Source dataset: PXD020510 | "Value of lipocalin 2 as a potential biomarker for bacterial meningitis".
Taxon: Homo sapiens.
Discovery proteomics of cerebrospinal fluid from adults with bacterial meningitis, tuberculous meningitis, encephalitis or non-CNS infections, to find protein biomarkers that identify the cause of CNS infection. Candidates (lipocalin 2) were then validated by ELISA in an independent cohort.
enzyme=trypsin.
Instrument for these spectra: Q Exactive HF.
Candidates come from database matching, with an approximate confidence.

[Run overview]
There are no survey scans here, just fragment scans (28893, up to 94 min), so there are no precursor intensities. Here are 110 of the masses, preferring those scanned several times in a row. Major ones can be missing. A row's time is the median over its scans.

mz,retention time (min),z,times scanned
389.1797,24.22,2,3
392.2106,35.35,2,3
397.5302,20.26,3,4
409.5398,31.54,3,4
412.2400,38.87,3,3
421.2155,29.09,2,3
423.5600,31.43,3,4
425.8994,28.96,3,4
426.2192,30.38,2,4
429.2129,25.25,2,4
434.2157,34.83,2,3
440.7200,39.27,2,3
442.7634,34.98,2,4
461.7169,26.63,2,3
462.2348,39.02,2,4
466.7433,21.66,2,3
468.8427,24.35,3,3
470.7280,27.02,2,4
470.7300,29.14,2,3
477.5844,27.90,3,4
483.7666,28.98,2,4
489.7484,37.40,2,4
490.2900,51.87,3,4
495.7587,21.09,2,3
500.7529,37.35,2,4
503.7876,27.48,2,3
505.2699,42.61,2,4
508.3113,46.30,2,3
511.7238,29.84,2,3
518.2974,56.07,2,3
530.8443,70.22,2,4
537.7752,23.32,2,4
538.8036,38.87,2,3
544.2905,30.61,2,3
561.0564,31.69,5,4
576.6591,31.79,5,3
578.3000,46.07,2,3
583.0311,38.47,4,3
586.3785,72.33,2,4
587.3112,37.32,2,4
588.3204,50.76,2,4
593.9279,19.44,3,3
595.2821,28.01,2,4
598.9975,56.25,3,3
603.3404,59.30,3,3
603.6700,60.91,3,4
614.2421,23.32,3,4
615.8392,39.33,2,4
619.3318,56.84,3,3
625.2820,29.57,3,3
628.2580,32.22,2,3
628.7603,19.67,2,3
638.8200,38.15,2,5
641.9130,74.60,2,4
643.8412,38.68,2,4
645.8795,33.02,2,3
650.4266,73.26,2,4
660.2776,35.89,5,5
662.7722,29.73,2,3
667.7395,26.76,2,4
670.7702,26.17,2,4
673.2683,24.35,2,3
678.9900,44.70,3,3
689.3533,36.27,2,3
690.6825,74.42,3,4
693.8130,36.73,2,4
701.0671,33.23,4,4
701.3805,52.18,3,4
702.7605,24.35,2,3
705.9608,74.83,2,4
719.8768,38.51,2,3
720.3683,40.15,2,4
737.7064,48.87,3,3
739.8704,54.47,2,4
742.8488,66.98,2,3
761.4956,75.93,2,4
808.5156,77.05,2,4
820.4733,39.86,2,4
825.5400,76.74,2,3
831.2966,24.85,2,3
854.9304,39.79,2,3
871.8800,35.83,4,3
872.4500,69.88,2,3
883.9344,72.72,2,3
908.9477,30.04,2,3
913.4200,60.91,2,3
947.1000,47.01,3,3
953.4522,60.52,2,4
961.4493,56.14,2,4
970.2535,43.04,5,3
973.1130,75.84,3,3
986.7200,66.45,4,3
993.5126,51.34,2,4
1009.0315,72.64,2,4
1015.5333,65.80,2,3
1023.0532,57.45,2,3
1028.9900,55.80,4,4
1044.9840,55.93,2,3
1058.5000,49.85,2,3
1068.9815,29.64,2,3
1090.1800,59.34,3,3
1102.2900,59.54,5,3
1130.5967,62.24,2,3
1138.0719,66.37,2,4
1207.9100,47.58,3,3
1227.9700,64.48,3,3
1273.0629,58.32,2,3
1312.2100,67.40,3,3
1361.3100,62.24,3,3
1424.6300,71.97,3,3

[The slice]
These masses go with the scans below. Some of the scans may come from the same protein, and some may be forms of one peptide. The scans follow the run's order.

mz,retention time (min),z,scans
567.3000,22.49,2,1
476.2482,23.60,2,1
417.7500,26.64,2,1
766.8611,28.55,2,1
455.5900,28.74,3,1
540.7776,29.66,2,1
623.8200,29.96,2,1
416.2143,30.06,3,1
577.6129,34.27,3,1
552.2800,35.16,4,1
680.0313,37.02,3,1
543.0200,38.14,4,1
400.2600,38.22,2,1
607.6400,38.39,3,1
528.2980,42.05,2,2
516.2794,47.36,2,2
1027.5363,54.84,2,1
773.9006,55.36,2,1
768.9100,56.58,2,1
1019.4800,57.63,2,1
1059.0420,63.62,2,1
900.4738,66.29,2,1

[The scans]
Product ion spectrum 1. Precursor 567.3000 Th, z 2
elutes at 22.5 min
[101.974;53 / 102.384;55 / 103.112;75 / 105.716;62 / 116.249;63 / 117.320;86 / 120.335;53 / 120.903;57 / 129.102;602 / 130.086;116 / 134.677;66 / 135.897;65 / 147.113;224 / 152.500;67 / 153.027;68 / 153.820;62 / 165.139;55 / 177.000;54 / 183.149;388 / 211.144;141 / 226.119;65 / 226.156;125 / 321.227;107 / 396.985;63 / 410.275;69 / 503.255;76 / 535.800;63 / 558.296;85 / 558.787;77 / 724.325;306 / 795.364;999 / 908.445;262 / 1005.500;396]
Candidate peptides:
- KPIAGGGGFSDK (90%)
From: CD99 antigen-like protein 2 (CD99L2, Q8TCZ2)
Ion assignments: 129.10: y1-H2O+, 130.09: y1-NH3+, 147.11: y1+, 183.15: internal PI-CO, 211.14: internal PI, 226.16: b2+, 321.23: b3-H2O+, 410.28: b4+, 503.26: y11++, 558.30: precursor-H2O++, 558.79: precursor-NH3++, 724.33: y8+, 795.36: y9+, 908.45: y10+, 1005.50: y11+

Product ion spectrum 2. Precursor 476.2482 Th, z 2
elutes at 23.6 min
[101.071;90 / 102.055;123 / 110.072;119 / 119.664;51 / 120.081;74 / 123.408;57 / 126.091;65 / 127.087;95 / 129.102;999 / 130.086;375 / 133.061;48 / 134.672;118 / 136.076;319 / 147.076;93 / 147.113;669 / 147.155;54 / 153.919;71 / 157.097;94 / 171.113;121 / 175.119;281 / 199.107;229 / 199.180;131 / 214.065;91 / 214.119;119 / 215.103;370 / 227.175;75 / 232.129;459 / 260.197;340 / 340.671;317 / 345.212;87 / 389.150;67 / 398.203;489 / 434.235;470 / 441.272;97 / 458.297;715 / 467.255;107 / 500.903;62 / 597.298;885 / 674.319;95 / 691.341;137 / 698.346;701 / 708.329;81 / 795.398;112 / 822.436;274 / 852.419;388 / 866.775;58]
Candidate peptides:
- VGPTYSTAR (99%)
From: Protocadherin Fat 2 (FAT2, Q9NYQ8)
Ion assignments: 129.10: a2+, 136.08: Imm-Y, 157.10: b2+, 171.11: internal PT-CO, 175.12: y1+, 199.11: internal PT, 340.67: y6-H2O++, 398.20: y7++, 434.24: y4+, 597.30: y5+, 698.35: y6+, 795.40: y7+, 852.42: y8+

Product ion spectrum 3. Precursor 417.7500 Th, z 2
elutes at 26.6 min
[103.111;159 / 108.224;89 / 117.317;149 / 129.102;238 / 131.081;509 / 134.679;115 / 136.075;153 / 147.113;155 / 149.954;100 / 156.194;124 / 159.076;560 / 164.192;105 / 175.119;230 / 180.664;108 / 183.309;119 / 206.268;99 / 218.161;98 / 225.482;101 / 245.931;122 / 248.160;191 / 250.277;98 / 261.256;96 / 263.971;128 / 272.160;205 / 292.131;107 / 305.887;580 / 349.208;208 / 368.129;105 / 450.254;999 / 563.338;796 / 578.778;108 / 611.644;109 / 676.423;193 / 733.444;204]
Candidate peptides:
- TGLITTTK (99%)
From: Protocadherin Fat 2 (FAT2, Q9NYQ8)
Ion assignments: 129.10: y1-H2O+, 131.08: a2+, 147.11: y1+, 159.08: b2+, 248.16: y2+, 272.16: b3+, 349.21: y3+, 450.25: y4+, 563.34: y5+, 676.42: y6+, 733.44: y7+

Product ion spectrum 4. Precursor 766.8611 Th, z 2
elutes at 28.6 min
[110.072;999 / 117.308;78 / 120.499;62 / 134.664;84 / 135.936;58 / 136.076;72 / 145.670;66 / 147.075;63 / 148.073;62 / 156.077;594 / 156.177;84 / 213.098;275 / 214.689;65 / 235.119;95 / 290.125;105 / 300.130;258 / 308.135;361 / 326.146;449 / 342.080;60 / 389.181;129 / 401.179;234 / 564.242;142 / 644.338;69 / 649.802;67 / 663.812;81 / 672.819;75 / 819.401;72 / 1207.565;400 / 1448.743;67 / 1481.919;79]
Candidate peptides:
- TSHPYQAALYTSGH (99%)
From: Kallikrein-6 (KLK6, Q92876)
Ion assignments: 110.07: Imm-H, 136.08: Imm-Y, 156.08: y1+, 213.10: y2+, 235.12: internal HP, 300.13: y3+, 308.14: b3-H2O+, 326.15: b3+, 389.18: internal PYQ, 401.18: y4+, 564.24: y5+, 644.34: internal PYQAAL, 663.81: y12-H2O++, 672.82: y12++, 819.40: y8+, 1207.57: y11+

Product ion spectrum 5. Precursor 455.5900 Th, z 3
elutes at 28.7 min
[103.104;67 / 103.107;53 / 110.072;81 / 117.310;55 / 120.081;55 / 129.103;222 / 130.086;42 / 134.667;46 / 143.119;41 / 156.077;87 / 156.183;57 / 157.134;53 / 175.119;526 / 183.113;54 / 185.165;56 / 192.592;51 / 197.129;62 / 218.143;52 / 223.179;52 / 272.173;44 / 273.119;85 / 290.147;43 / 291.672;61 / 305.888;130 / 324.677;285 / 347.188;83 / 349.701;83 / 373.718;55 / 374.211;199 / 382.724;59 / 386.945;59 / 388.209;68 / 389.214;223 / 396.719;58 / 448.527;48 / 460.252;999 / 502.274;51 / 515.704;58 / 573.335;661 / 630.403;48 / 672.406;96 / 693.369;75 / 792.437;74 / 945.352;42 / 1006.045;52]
Candidate peptides:
- GKHELQVLAVDR (90%)
From: Protocadherin Fat 2 (FAT2, Q9NYQ8)
Ion assignments: 110.07: Imm-H, 175.12: y1+, 273.12: y2-NH3+, 290.15: y2+, 347.19: b6++, 388.21: b7-NH3++, 389.21: y3+, 396.72: b7++, 460.25: y4+, 573.34: y5+, 672.41: y6+, 693.37: b6+, 792.44: b7+

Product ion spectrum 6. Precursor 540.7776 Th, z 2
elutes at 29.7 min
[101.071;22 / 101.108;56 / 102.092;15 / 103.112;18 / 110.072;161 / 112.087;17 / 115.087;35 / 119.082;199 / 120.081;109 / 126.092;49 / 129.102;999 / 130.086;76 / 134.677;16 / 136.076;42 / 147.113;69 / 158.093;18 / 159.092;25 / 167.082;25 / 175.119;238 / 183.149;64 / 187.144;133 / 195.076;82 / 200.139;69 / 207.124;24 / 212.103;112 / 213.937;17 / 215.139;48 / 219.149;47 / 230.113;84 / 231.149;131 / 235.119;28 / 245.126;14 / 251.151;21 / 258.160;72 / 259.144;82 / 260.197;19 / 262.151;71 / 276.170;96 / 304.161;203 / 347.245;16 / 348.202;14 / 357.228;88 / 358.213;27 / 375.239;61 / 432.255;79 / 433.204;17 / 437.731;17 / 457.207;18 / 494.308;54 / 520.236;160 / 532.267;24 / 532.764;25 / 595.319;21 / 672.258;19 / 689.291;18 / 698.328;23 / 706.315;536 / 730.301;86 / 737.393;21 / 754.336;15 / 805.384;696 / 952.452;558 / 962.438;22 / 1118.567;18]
Candidate peptides:
- KFVWSEER (99%)
From: Protein shisa-5 (SHISA5, Q8N114)
Ion assignments: 101.11: a1+, 112.09: Imm-R-NH3, 120.08: Imm-F, 158.09: y1-NH3+, 159.09: Imm-W, 175.12: y1+, 258.16: b2-H2O+, 259.14: b2-NH3+, 276.17: b2+, 304.16: y2+, 347.25: a3+, 357.23: b3-H2O+, 358.21: b3-NH3+, 375.24: b3+, 433.20: y3+, 520.24: y4+, 532.27: precursor-NH3++, 532.76: precursor-NH3++ iso1, 689.29: y5-NH3+, 706.32: y5+, 805.38: y6+, 952.45: y7+

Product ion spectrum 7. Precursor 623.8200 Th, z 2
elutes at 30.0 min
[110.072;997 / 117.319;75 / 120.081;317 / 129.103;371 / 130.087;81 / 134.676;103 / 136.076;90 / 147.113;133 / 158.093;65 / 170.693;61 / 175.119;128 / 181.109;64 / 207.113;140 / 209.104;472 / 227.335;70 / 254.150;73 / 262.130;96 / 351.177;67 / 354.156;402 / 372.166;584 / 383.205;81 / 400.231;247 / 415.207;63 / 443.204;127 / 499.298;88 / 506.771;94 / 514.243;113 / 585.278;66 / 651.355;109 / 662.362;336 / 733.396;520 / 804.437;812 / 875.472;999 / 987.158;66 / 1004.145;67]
Candidate peptides:
- SFHAAAYVPAGR (99%)
From: Multiple epidermal growth factor-like domains protein 8 (MEGF8, Q7Z7M0)
Ion assignments: 110.07: Imm-H, 120.08: Imm-F, 136.08: Imm-Y, 158.09: y1-NH3+, 175.12: y1+, 181.11: internal HA-CO, 207.11: a2+, 209.10: internal HA, 351.18: internal HAAA, 354.16: b3-H2O+, 372.17: b3+, 383.21: y4-NH3+, 400.23: y4+, 415.21: b8-H2O++, 443.20: b4+, 499.30: y5+, 506.77: y10++, 514.24: b5+, 585.28: b6+, 662.36: y6+, 733.40: y7+, 804.44: y8+, 875.47: y9+

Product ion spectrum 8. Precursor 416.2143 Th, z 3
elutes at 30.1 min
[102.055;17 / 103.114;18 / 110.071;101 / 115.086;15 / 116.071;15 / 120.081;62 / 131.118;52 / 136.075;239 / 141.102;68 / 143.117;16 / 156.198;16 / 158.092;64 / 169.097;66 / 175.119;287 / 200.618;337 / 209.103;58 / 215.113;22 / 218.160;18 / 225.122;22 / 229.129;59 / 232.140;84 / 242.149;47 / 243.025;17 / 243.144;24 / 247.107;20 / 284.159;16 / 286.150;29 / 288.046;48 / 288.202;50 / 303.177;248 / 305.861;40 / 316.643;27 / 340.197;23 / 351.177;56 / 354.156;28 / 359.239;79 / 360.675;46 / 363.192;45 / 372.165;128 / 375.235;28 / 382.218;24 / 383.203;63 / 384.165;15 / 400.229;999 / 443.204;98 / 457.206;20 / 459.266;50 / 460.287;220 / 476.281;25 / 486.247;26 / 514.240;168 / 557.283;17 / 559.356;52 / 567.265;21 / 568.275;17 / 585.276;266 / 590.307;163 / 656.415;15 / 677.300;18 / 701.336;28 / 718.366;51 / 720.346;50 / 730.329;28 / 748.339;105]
Same neutral mass as scan 7, in a different charge state and at about the same time. Recurring here: scan 7's b3+, b4+, b5+, b6+, y1+ and y4+.
Candidate peptides:
- SFHAAAYVPAGR (99%)
From: Multiple epidermal growth factor-like domains protein 8 (MEGF8, Q7Z7M0)
Ion assignments: 110.07: Imm-H, 120.08: Imm-F, 136.08: Imm-Y, 141.10: internal PA-CO, 158.09: y1-NH3+, 169.10: internal PA, 175.12: y1+, 200.62: y4++, 209.10: internal HA, 215.11: y2-NH3+, 232.14: y2+, 286.15: y3-NH3+, 303.18: y3+, 351.18: internal HAAA, 354.16: b3-H2O+, 372.17: b3+, 382.22: y4-H2O+, 383.20: y4-NH3+, 400.23: y4+, 443.20: b4+, 486.25: a5+, 514.24: b5+, 557.28: a6+, 567.27: b6-H2O+, 585.28: b6+, 720.35: a7+, 730.33: b7-H2O+, 748.34: b7+

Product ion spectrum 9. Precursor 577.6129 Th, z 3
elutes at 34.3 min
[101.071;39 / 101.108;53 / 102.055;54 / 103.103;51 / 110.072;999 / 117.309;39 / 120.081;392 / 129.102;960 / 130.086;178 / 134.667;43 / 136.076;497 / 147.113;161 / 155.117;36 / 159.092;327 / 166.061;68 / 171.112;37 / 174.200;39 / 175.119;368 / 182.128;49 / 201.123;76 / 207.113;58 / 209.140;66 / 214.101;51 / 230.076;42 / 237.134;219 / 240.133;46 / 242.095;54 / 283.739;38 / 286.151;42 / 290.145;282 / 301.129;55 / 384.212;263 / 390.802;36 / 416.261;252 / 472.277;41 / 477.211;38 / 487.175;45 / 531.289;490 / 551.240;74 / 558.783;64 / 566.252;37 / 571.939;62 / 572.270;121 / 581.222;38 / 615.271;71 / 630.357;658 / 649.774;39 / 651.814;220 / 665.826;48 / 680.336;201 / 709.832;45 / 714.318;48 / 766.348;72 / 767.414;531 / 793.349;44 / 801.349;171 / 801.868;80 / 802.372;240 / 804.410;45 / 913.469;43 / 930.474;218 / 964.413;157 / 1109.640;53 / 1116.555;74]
Candidate peptides:
- KANDGEWYHVDIQR (99%)
From: Neurexin-3 (NRXN3, Q9Y4C0)
Ion assignments: 101.07: Imm-Q, 101.11: a1+, 102.06: Imm-E, 110.07: Imm-H, 136.08: Imm-Y, 159.09: Imm-W, 175.12: y1+, 182.13: b2-H2O+, 209.14: internal HV-CO, 230.08: internal ND, 237.13: internal HV, 286.15: y2-NH3+, 301.13: internal YH, 384.21: y6++, 416.26: y3+, 531.29: y4+, 551.24: b9++, 558.78: y8++, 571.94: precursor-NH3+++, 572.27: precursor-NH3+++ iso1, 615.27: b6+, 630.36: y5+, 649.77: b11-NH3++, 651.81: y10++, 766.35: y12++, 767.41: y6+, 793.35: y13-NH3++, 801.35: b7+, 801.87: y13++, 930.47: y7+, 964.41: b8+, 1116.56: y8+

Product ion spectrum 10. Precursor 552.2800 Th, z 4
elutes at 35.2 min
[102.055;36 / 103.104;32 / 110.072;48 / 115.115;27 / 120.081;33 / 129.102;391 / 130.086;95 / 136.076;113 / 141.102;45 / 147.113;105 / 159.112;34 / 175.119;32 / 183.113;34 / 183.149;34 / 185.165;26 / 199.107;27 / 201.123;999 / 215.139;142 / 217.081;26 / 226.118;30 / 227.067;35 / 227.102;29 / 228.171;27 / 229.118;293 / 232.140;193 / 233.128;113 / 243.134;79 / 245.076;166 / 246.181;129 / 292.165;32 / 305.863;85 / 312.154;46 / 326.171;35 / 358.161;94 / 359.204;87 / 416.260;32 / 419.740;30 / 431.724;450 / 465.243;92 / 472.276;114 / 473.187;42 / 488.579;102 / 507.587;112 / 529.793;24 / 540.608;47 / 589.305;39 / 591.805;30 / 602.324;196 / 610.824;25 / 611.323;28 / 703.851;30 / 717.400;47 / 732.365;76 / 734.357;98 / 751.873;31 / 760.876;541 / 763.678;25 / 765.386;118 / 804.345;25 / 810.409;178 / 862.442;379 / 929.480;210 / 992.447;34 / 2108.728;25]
Candidate peptides:
- DLEDIVGGGEYKPDKGKGDGR isolated at M+1 (99%)
From: CD99 antigen-like protein 2 (CD99L2, Q8TCZ2)
Ion assignments: 102.06: Imm-E, 136.08: Imm-Y, 175.12: y1+, 201.12: a2+, 215.14: internal LE-CO, 217.08: internal ED-CO, 227.07: internal ED-H2O, 229.12: b2+, 232.14: y2+, 243.13: internal LE, 245.08: internal ED, 292.17: internal YK, 358.16: b3+, 359.20: y7++, 465.24: y9++, 473.19: b4+, 488.58: y14+++, 507.59: y15+++, 540.61: y16+++, 589.31: y6+, 610.82: y11++, 611.32: y11++ iso1, 703.85: y13++, 717.40: y7+, 732.37: y14++, 751.87: y15-H2O++, 760.88: y15++, 810.41: y16++, 929.48: y9+

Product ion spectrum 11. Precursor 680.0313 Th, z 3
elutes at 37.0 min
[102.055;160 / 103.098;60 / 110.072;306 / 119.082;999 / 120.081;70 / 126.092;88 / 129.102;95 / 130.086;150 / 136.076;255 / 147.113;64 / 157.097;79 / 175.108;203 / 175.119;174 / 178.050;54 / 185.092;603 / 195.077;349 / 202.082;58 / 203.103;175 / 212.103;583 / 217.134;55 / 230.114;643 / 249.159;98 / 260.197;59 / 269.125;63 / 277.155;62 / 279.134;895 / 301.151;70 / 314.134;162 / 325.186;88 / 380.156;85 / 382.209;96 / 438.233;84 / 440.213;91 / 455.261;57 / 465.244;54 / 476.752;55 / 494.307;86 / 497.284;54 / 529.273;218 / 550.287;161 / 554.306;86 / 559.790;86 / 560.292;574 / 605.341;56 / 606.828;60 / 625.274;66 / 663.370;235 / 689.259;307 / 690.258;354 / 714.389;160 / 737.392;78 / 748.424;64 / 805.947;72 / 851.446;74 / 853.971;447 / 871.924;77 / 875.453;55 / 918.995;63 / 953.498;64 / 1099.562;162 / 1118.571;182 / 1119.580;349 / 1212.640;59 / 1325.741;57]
Candidate peptides:
- TTEPNGLILFTHGKPQER (99%)
From: Neurexin-3 (NRXN3, Q9Y4C0)
Ion assignments: 102.06: Imm-E, 110.07: Imm-H, 120.08: Imm-F, 175.11: a2+, 175.12: y1+, 185.09: b2-H2O+, 203.10: b2+, 269.13: internal PNG, 314.13: b3-H2O+, 382.21: internal PNGL, 476.75: y8++, 529.27: y4+, 550.29: y9++, 606.83: y10++, 663.37: y11++, 714.39: y6+, 748.42: y13++, 851.45: y7+, 853.97: y15++, 1099.56: y9+, 1212.64: y10+, 1325.74: y11+

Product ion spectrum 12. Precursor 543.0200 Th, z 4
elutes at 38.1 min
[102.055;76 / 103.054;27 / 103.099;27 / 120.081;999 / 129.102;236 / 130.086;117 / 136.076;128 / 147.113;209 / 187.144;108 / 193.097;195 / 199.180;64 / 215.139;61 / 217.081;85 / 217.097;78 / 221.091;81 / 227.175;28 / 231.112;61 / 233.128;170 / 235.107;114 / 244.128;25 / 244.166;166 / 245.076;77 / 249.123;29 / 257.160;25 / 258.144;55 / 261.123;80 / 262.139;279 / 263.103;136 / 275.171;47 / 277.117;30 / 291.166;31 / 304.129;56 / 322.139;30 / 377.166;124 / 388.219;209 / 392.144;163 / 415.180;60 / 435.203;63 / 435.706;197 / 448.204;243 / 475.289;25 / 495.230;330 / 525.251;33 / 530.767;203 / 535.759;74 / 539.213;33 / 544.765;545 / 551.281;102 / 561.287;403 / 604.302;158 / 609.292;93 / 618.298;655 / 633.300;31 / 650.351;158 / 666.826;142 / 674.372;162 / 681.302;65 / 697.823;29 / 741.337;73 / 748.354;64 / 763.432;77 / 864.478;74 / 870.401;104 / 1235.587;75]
Candidate peptides:
- SGSHRPHTEVFPYILADDK (90%)
From: Protein kinase C-binding protein NELL2 (NELL2, Q99435)
Ion assignments: 102.06: Imm-E, 120.08: Imm-F, 129.10: y1-H2O+, 130.09: y1-NH3+, 136.08: Imm-Y, 147.11: y1+, 199.18: internal IL-CO, 227.18: internal IL, 233.13: internal PY-CO, 244.13: y2-H2O+, 261.12: internal PY, 262.14: y2+, 377.17: y3+, 415.18: internal LADD, 448.20: y4+, 495.23: b9++, 525.25: b5+, 535.76: b10-H2O++, 544.77: b10++, 561.29: y5+, 609.29: b11-H2O++, 618.30: b11++, 666.83: b12++, 674.37: y6+, 748.35: b13++, 1235.59: b11+

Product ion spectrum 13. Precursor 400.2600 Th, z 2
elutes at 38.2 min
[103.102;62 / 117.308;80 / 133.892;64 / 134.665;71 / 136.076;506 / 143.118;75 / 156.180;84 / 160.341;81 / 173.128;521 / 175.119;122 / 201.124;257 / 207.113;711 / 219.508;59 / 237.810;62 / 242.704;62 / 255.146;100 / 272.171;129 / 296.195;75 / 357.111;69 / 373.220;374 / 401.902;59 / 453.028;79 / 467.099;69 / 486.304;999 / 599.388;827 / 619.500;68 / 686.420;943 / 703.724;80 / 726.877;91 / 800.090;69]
Candidate peptides:
- LSILTPR (90%)
From: Protocadherin Fat 2 (FAT2, Q9NYQ8)
Ion assignments: 173.13: a2+, 175.12: y1+, 201.12: b2+, 255.15: y2-NH3+, 272.17: y2+, 296.20: b3-H2O+, 373.22: y3+, 486.30: y4+, 599.39: y5+, 686.42: y6+

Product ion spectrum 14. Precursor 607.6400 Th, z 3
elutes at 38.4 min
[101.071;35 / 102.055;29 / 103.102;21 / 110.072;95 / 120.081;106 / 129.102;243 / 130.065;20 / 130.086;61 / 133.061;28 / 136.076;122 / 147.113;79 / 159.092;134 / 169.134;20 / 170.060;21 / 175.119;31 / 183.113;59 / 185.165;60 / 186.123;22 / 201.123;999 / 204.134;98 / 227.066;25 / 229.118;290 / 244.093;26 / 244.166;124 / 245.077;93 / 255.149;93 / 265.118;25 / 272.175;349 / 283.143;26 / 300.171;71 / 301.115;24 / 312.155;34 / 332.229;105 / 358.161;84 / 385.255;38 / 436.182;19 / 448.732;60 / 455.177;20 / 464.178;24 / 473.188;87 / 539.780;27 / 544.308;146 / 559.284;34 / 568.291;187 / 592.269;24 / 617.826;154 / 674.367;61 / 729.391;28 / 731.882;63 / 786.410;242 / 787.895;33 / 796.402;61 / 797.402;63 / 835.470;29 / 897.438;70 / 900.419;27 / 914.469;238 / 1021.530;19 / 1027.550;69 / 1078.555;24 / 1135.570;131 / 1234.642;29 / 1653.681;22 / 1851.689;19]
Candidate peptides:
- DLEDIVGGGEYKPDKGK isolated at M+1 (99%)
From: CD99 antigen-like protein 2 (CD99L2, Q8TCZ2)
Ion assignments: 102.06: Imm-E, 129.10: y1-H2O+, 130.09: y1-NH3+, 136.08: Imm-Y, 147.11: y1+, 186.12: y2-H2O+, 201.12: a2+, 204.13: y2+, 227.07: internal ED-H2O, 229.12: b2+, 244.09: internal GGE, 245.08: internal ED, 301.12: internal GGGE, 332.23: y3+, 358.16: b3+, 455.18: b4-H2O+, 473.19: b4+, 539.78: y10++, 544.31: y5+, 559.28: y11-H2O++, 568.29: y11++, 617.83: y12++, 674.37: y13++, 731.88: y14++, 787.90: y15-NH3++, 796.40: y15++, 835.47: y7+, 1021.53: y9+, 1078.56: y10+, 1135.57: y11+, 1234.64: y12+

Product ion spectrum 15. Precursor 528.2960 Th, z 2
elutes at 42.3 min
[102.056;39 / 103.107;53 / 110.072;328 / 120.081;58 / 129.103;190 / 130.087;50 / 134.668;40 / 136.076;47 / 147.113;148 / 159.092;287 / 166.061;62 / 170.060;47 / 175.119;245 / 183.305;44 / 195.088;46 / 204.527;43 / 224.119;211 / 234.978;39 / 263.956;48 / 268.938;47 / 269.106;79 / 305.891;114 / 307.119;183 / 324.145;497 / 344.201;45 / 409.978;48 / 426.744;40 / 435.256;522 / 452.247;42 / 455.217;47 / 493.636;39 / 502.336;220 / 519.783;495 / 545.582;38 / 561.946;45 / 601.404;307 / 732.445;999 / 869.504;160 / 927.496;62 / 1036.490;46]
Candidate peptides:
- WHMVLLTR (99%)
From: Neurexin-2 (NRXN2, Q9P2S2)
Ion assignments: 110.07: Imm-H, 159.09: Imm-W, 175.12: y1+, 269.11: internal HM, 324.15: b2+, 344.20: internal MVL, 426.74: y7-NH3++, 435.26: y7++, 502.34: y4+, 519.78: precursor-NH3++, 601.40: y5+, 732.45: y6+, 869.50: y7+

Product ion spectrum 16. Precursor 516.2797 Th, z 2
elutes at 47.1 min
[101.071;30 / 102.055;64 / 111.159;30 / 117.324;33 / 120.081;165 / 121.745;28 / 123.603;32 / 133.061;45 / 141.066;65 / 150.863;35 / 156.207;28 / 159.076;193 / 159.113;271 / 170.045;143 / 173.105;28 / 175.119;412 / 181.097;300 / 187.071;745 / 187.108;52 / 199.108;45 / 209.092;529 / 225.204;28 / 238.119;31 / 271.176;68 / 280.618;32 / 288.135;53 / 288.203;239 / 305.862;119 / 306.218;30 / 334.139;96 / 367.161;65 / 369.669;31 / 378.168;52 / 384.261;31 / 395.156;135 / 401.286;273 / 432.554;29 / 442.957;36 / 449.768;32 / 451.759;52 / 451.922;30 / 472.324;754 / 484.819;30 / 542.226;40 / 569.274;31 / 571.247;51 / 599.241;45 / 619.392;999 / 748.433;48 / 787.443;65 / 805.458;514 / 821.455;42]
Candidate peptides:
- EPGEFALLR (99%)
From: Beta-1,4-glucuronyltransferase 1 (B4GAT1, O43505)
Ion assignments: 102.06: a1+, 120.08: Imm-F, 159.08: internal GE-CO, 175.12: y1+, 187.07: internal GE, 199.11: a2+, 209.09: b2-H2O+, 271.18: y2-NH3+, 288.20: y2+, 334.14: internal GEF, 384.26: y3-NH3+, 395.16: b4-H2O+, 401.29: y3+, 451.76: y8++, 472.32: y4+, 542.23: b5-H2O+, 619.39: y5+, 748.43: y6+, 787.44: y7-H2O+, 805.46: y7+

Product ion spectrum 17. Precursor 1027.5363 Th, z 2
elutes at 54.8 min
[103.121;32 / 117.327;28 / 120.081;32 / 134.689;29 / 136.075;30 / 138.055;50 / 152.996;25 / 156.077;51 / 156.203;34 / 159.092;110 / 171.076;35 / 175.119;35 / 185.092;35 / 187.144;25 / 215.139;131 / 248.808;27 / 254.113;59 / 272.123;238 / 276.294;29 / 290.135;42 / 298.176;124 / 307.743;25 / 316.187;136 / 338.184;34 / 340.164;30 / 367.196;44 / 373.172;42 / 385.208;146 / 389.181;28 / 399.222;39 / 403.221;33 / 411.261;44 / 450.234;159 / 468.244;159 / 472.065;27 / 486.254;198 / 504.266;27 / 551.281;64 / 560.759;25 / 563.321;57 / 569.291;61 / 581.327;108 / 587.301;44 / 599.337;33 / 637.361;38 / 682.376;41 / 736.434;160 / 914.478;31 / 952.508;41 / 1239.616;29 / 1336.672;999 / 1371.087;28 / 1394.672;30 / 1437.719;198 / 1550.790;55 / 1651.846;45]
Candidate peptides:
- STTITLTPSAETDVSLVYR (99%)
From: Multiple epidermal growth factor-like domains protein 8 (MEGF8, Q7Z7M0)
Ion assignments: 136.08: Imm-Y, 171.08: b2-H2O+, 175.12: y1+, 185.09: internal PS, 187.14: internal TI-CO, 215.14: internal TI, 272.12: b3-H2O+, 290.14: b3+, 298.18: internal TTI-H2O, 316.19: internal TTI, 338.18: y2+, 385.21: b4-H2O+, 399.22: internal LTPS, 403.22: b4+, 486.25: b5-H2O+, 504.27: b5+, 599.34: b6-H2O+, 637.36: y5+, 736.43: y6+, 952.51: y8+, 1239.62: y11+, 1336.67: y12+, 1437.72: y13+, 1550.79: y14+, 1651.85: y15+

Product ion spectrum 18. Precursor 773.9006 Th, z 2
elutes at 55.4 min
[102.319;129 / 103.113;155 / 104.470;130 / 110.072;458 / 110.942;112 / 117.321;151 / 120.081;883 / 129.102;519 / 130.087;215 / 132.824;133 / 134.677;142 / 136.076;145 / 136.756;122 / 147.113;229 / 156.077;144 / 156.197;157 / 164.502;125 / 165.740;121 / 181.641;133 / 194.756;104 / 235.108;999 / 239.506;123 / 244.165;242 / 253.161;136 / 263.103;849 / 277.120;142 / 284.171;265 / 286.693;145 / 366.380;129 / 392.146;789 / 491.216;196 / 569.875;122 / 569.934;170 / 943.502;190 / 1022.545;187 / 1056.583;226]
Candidate peptides:
- DFEVLNEGFLVHK (99%)
From: Beta-1,4-glucuronyltransferase 1 (B4GAT1, O43505)
Ion assignments: 110.07: Imm-H, 120.08: Imm-F, 129.10: y1-H2O+, 130.09: y1-NH3+, 147.11: y1+, 235.11: a2+, 263.10: b2+, 277.12: internal FE, 284.17: y2+, 392.15: b3+, 491.22: b4+, 943.50: y8+, 1056.58: y9+

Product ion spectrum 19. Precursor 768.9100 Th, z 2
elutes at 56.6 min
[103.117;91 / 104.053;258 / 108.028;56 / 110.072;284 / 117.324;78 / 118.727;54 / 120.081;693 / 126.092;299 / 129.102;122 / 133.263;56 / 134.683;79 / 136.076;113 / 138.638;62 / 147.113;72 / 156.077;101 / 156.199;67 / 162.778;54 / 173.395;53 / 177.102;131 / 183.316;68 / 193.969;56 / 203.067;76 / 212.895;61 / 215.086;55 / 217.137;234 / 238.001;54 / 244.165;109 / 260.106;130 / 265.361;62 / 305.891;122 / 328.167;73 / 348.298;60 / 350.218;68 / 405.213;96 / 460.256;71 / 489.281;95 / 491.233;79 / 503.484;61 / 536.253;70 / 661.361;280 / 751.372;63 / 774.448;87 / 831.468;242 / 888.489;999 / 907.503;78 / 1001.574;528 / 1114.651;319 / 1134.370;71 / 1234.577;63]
Candidate peptides:
- GAMYLLGGLTAGGVTR (90%)
From: Multiple epidermal growth factor-like domains protein 8 (MEGF8, Q7Z7M0)
Ion assignments: 104.05: Imm-M, 136.08: Imm-Y, 260.11: b3+, 489.28: y5+, 536.25: b5+, 661.36: y7+, 774.45: y8+, 831.47: y9+, 888.49: y10+, 1001.57: y11+, 1114.65: y12+

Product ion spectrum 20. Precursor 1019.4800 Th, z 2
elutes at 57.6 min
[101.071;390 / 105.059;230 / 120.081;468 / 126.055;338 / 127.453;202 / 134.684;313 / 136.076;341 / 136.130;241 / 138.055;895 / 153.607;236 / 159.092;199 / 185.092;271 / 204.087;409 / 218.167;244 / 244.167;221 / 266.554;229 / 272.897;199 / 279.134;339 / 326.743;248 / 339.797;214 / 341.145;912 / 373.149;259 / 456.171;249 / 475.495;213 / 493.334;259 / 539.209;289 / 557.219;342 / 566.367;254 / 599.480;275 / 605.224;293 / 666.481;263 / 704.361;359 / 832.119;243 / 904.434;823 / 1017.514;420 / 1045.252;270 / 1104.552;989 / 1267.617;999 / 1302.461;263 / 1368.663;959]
Candidate peptides:
- DPQDTLTYSLAEEETLGR (99%)
From: Protocadherin Fat 2 (FAT2, Q9NYQ8)
Ion assignments: 101.07: Imm-Q, 136.08: Imm-Y, 185.09: a2+, 341.15: b3+, 456.17: b4+, 539.21: b5-H2O+, 557.22: b5+, 704.36: y6+, 904.43: y8+, 1017.51: y9+, 1104.55: y10+, 1267.62: y11+, 1368.66: y12+

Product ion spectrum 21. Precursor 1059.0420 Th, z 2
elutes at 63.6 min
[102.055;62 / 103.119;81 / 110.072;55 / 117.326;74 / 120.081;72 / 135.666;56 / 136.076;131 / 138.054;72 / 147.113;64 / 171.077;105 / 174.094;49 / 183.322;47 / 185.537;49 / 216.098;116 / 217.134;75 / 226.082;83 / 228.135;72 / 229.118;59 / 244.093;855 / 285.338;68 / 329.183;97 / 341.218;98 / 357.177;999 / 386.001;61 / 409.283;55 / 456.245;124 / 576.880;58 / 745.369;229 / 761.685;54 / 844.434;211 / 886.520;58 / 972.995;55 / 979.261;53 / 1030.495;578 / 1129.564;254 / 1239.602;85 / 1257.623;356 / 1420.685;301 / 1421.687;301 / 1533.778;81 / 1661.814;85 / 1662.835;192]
Candidate peptides:
- NELVQLYQVGEVRPFYY (99%)
From: Beta-1,4-glucuronyltransferase 1 (B4GAT1, O43505)
Ion assignments: 102.06: Imm-E, 120.08: Imm-F, 136.08: Imm-Y, 216.10: a2+, 226.08: b2-H2O+, 228.14: internal VQ, 229.12: internal EV, 244.09: b2+, 329.18: a3+, 341.22: internal LVQ, 357.18: b3+, 456.25: b4+, 745.37: y5+, 844.43: y6+, 1030.50: y8+, 1129.56: y9+, 1239.60: y10-H2O+, 1257.62: y10+, 1420.69: y11+, 1421.69: y11+ iso1, 1533.78: y12+, 1661.81: y13+

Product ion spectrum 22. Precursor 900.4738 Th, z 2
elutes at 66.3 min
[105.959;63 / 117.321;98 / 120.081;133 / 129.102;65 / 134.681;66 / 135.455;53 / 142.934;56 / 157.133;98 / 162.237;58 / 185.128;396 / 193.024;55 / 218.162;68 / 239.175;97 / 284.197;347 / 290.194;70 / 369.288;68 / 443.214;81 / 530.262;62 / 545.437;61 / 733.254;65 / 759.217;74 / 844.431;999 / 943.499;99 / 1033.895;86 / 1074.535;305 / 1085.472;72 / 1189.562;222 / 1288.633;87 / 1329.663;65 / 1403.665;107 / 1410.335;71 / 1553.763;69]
Candidate peptides:
- ALVIDVDMVPSEGLWR (99%)
From: Beta-1,4-glucuronyltransferase 1 (B4GAT1, O43505)
Ion assignments: 157.13: a2+, 185.13: b2+, 284.20: b3+, 443.21: internal IDVD, 844.43: y7+, 943.50: y8+, 1074.54: y9+, 1189.56: y10+, 1288.63: y11+, 1403.67: y12+

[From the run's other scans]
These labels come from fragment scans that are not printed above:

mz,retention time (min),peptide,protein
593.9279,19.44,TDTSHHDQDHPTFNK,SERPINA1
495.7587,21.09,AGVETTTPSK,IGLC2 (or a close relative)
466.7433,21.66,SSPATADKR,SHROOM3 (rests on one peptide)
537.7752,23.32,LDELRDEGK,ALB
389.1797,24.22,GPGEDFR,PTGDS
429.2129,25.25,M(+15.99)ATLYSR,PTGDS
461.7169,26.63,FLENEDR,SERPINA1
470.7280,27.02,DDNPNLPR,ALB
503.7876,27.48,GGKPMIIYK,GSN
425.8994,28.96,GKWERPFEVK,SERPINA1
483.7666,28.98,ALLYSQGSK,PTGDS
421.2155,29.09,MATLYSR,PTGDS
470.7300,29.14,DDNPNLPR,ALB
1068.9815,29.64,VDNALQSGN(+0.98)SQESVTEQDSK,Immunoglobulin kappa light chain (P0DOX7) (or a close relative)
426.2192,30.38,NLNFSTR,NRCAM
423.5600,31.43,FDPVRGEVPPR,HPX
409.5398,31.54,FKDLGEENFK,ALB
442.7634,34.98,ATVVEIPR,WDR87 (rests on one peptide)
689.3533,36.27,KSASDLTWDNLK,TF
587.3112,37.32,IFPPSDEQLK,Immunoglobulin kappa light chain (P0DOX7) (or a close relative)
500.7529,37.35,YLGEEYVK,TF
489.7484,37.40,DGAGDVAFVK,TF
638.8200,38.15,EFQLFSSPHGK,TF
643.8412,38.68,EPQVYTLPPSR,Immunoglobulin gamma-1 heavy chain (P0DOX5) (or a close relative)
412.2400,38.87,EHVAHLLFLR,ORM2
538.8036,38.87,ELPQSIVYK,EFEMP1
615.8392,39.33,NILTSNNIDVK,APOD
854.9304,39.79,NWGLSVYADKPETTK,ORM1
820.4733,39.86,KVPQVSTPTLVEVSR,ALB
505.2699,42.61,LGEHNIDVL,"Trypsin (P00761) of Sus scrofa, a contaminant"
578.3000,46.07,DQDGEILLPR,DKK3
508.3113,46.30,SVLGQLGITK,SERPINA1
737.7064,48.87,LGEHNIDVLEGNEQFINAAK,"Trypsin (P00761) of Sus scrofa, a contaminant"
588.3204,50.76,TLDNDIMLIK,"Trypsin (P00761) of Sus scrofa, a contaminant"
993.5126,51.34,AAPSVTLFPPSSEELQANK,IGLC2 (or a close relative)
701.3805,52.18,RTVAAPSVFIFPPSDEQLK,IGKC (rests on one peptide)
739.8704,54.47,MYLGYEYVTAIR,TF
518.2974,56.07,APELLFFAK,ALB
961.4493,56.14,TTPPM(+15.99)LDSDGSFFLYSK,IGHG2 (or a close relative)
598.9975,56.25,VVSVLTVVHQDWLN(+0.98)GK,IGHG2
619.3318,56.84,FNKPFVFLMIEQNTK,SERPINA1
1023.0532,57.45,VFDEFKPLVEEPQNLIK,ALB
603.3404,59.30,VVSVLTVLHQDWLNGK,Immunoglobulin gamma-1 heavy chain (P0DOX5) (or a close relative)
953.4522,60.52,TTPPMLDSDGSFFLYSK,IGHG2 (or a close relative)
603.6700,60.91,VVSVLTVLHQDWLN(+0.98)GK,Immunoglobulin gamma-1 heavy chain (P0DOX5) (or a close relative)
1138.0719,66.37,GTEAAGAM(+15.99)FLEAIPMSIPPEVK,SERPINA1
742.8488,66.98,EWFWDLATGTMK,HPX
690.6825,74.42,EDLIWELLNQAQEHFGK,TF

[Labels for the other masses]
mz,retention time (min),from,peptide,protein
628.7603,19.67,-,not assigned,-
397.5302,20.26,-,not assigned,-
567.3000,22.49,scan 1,KPIAGGGGFSDK,CD99L2
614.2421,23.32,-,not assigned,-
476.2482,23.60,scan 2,VGPTYSTAR,FAT2
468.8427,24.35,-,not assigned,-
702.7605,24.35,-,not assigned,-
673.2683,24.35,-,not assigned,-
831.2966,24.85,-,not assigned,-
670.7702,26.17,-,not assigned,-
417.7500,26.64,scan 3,TGLITTTK,FAT2
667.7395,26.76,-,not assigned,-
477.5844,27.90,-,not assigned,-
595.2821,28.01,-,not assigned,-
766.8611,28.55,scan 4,TSHPYQAALYTSGH,KLK6
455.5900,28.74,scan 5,GKHELQVLAVDR,FAT2
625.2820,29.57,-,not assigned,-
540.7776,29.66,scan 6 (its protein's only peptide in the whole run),KFVWSEER,SHISA5 (rests on one peptide)
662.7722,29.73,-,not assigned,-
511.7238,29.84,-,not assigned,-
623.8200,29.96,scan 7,SFHAAAYVPAGR,MEGF8
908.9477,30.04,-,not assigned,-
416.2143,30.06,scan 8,SFHAAAYVPAGR,MEGF8
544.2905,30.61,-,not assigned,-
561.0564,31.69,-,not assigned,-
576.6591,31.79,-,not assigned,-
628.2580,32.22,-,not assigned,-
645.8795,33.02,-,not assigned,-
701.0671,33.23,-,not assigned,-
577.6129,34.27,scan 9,KANDGEWYHVDIQR,NRXN3
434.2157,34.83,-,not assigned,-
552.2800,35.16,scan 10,DLEDIVGGGEYKPDKGKGDGR isolated at M+1,CD99L2
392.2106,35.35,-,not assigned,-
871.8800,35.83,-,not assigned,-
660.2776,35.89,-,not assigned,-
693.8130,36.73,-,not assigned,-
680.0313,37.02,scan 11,TTEPNGLILFTHGKPQER,NRXN3
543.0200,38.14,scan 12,SGSHRPHTEVFPYILADDK,NELL2
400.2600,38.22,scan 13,LSILTPR,FAT2
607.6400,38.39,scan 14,DLEDIVGGGEYKPDKGK isolated at M+1,CD99L2
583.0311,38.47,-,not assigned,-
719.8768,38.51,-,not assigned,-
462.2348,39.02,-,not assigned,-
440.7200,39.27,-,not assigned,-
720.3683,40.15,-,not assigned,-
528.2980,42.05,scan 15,WHMVLLTR,NRXN2
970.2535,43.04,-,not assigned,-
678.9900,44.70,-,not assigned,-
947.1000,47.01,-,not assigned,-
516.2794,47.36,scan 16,EPGEFALLR,B4GAT1
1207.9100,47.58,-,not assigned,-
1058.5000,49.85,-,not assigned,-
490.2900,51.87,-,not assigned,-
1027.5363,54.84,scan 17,STTITLTPSAETDVSLVYR,MEGF8
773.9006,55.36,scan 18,DFEVLNEGFLVHK,B4GAT1
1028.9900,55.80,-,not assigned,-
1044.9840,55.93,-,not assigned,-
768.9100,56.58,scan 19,GAMYLLGGLTAGGVTR,MEGF8
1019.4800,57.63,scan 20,DPQDTLTYSLAEEETLGR,FAT2
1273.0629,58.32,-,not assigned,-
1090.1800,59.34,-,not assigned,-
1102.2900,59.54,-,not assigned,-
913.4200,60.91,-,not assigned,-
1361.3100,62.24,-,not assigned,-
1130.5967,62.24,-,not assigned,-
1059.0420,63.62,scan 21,NELVQLYQVGEVRPFYY,B4GAT1
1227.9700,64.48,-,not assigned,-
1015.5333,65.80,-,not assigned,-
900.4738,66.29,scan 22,ALVIDVDMVPSEGLWR,B4GAT1
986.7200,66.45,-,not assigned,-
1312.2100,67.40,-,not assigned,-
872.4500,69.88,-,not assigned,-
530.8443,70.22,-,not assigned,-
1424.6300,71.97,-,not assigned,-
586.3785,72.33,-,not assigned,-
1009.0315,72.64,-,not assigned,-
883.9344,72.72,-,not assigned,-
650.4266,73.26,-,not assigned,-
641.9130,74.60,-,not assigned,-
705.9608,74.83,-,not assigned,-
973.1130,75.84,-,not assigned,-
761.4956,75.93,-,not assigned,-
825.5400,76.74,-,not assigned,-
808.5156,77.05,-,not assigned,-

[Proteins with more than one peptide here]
- Scans 1, 10 and 14: 3 peptides of CD99 antigen-like protein 2 (CD99L2, Q8TCZ2). These scans cover residues 137-169 of its 262 residues.
- Scans 2, 3, 5, 13 and 20: 5 peptides of Protocadherin Fat 2 (FAT2, Q9NYQ8). These scans cover residues 215-226, 412-419, 3559-3576 and 3747-3762 of its 4349 residues.
- Scans 7, 8, 17 and 19: 3 peptides of Multiple epidermal growth factor-like domains protein 8 (MEGF8, Q7Z7M0). These scans cover residues 705-723 and 1567-1594 of its 2845 residues.
- Scans 9 and 11: 2 peptides of Neurexin-3 (NRXN3, Q9Y4C0). These scans cover residues 477-494 and 536-549 of its 1643 residues.
- Scans 16, 18, 21 and 22: 4 peptides of Beta-1,4-glucuronyltransferase 1 (B4GAT1, O43505). These scans cover residues 172-180, 223-238, 273-289 and 362-374 of its 415 residues.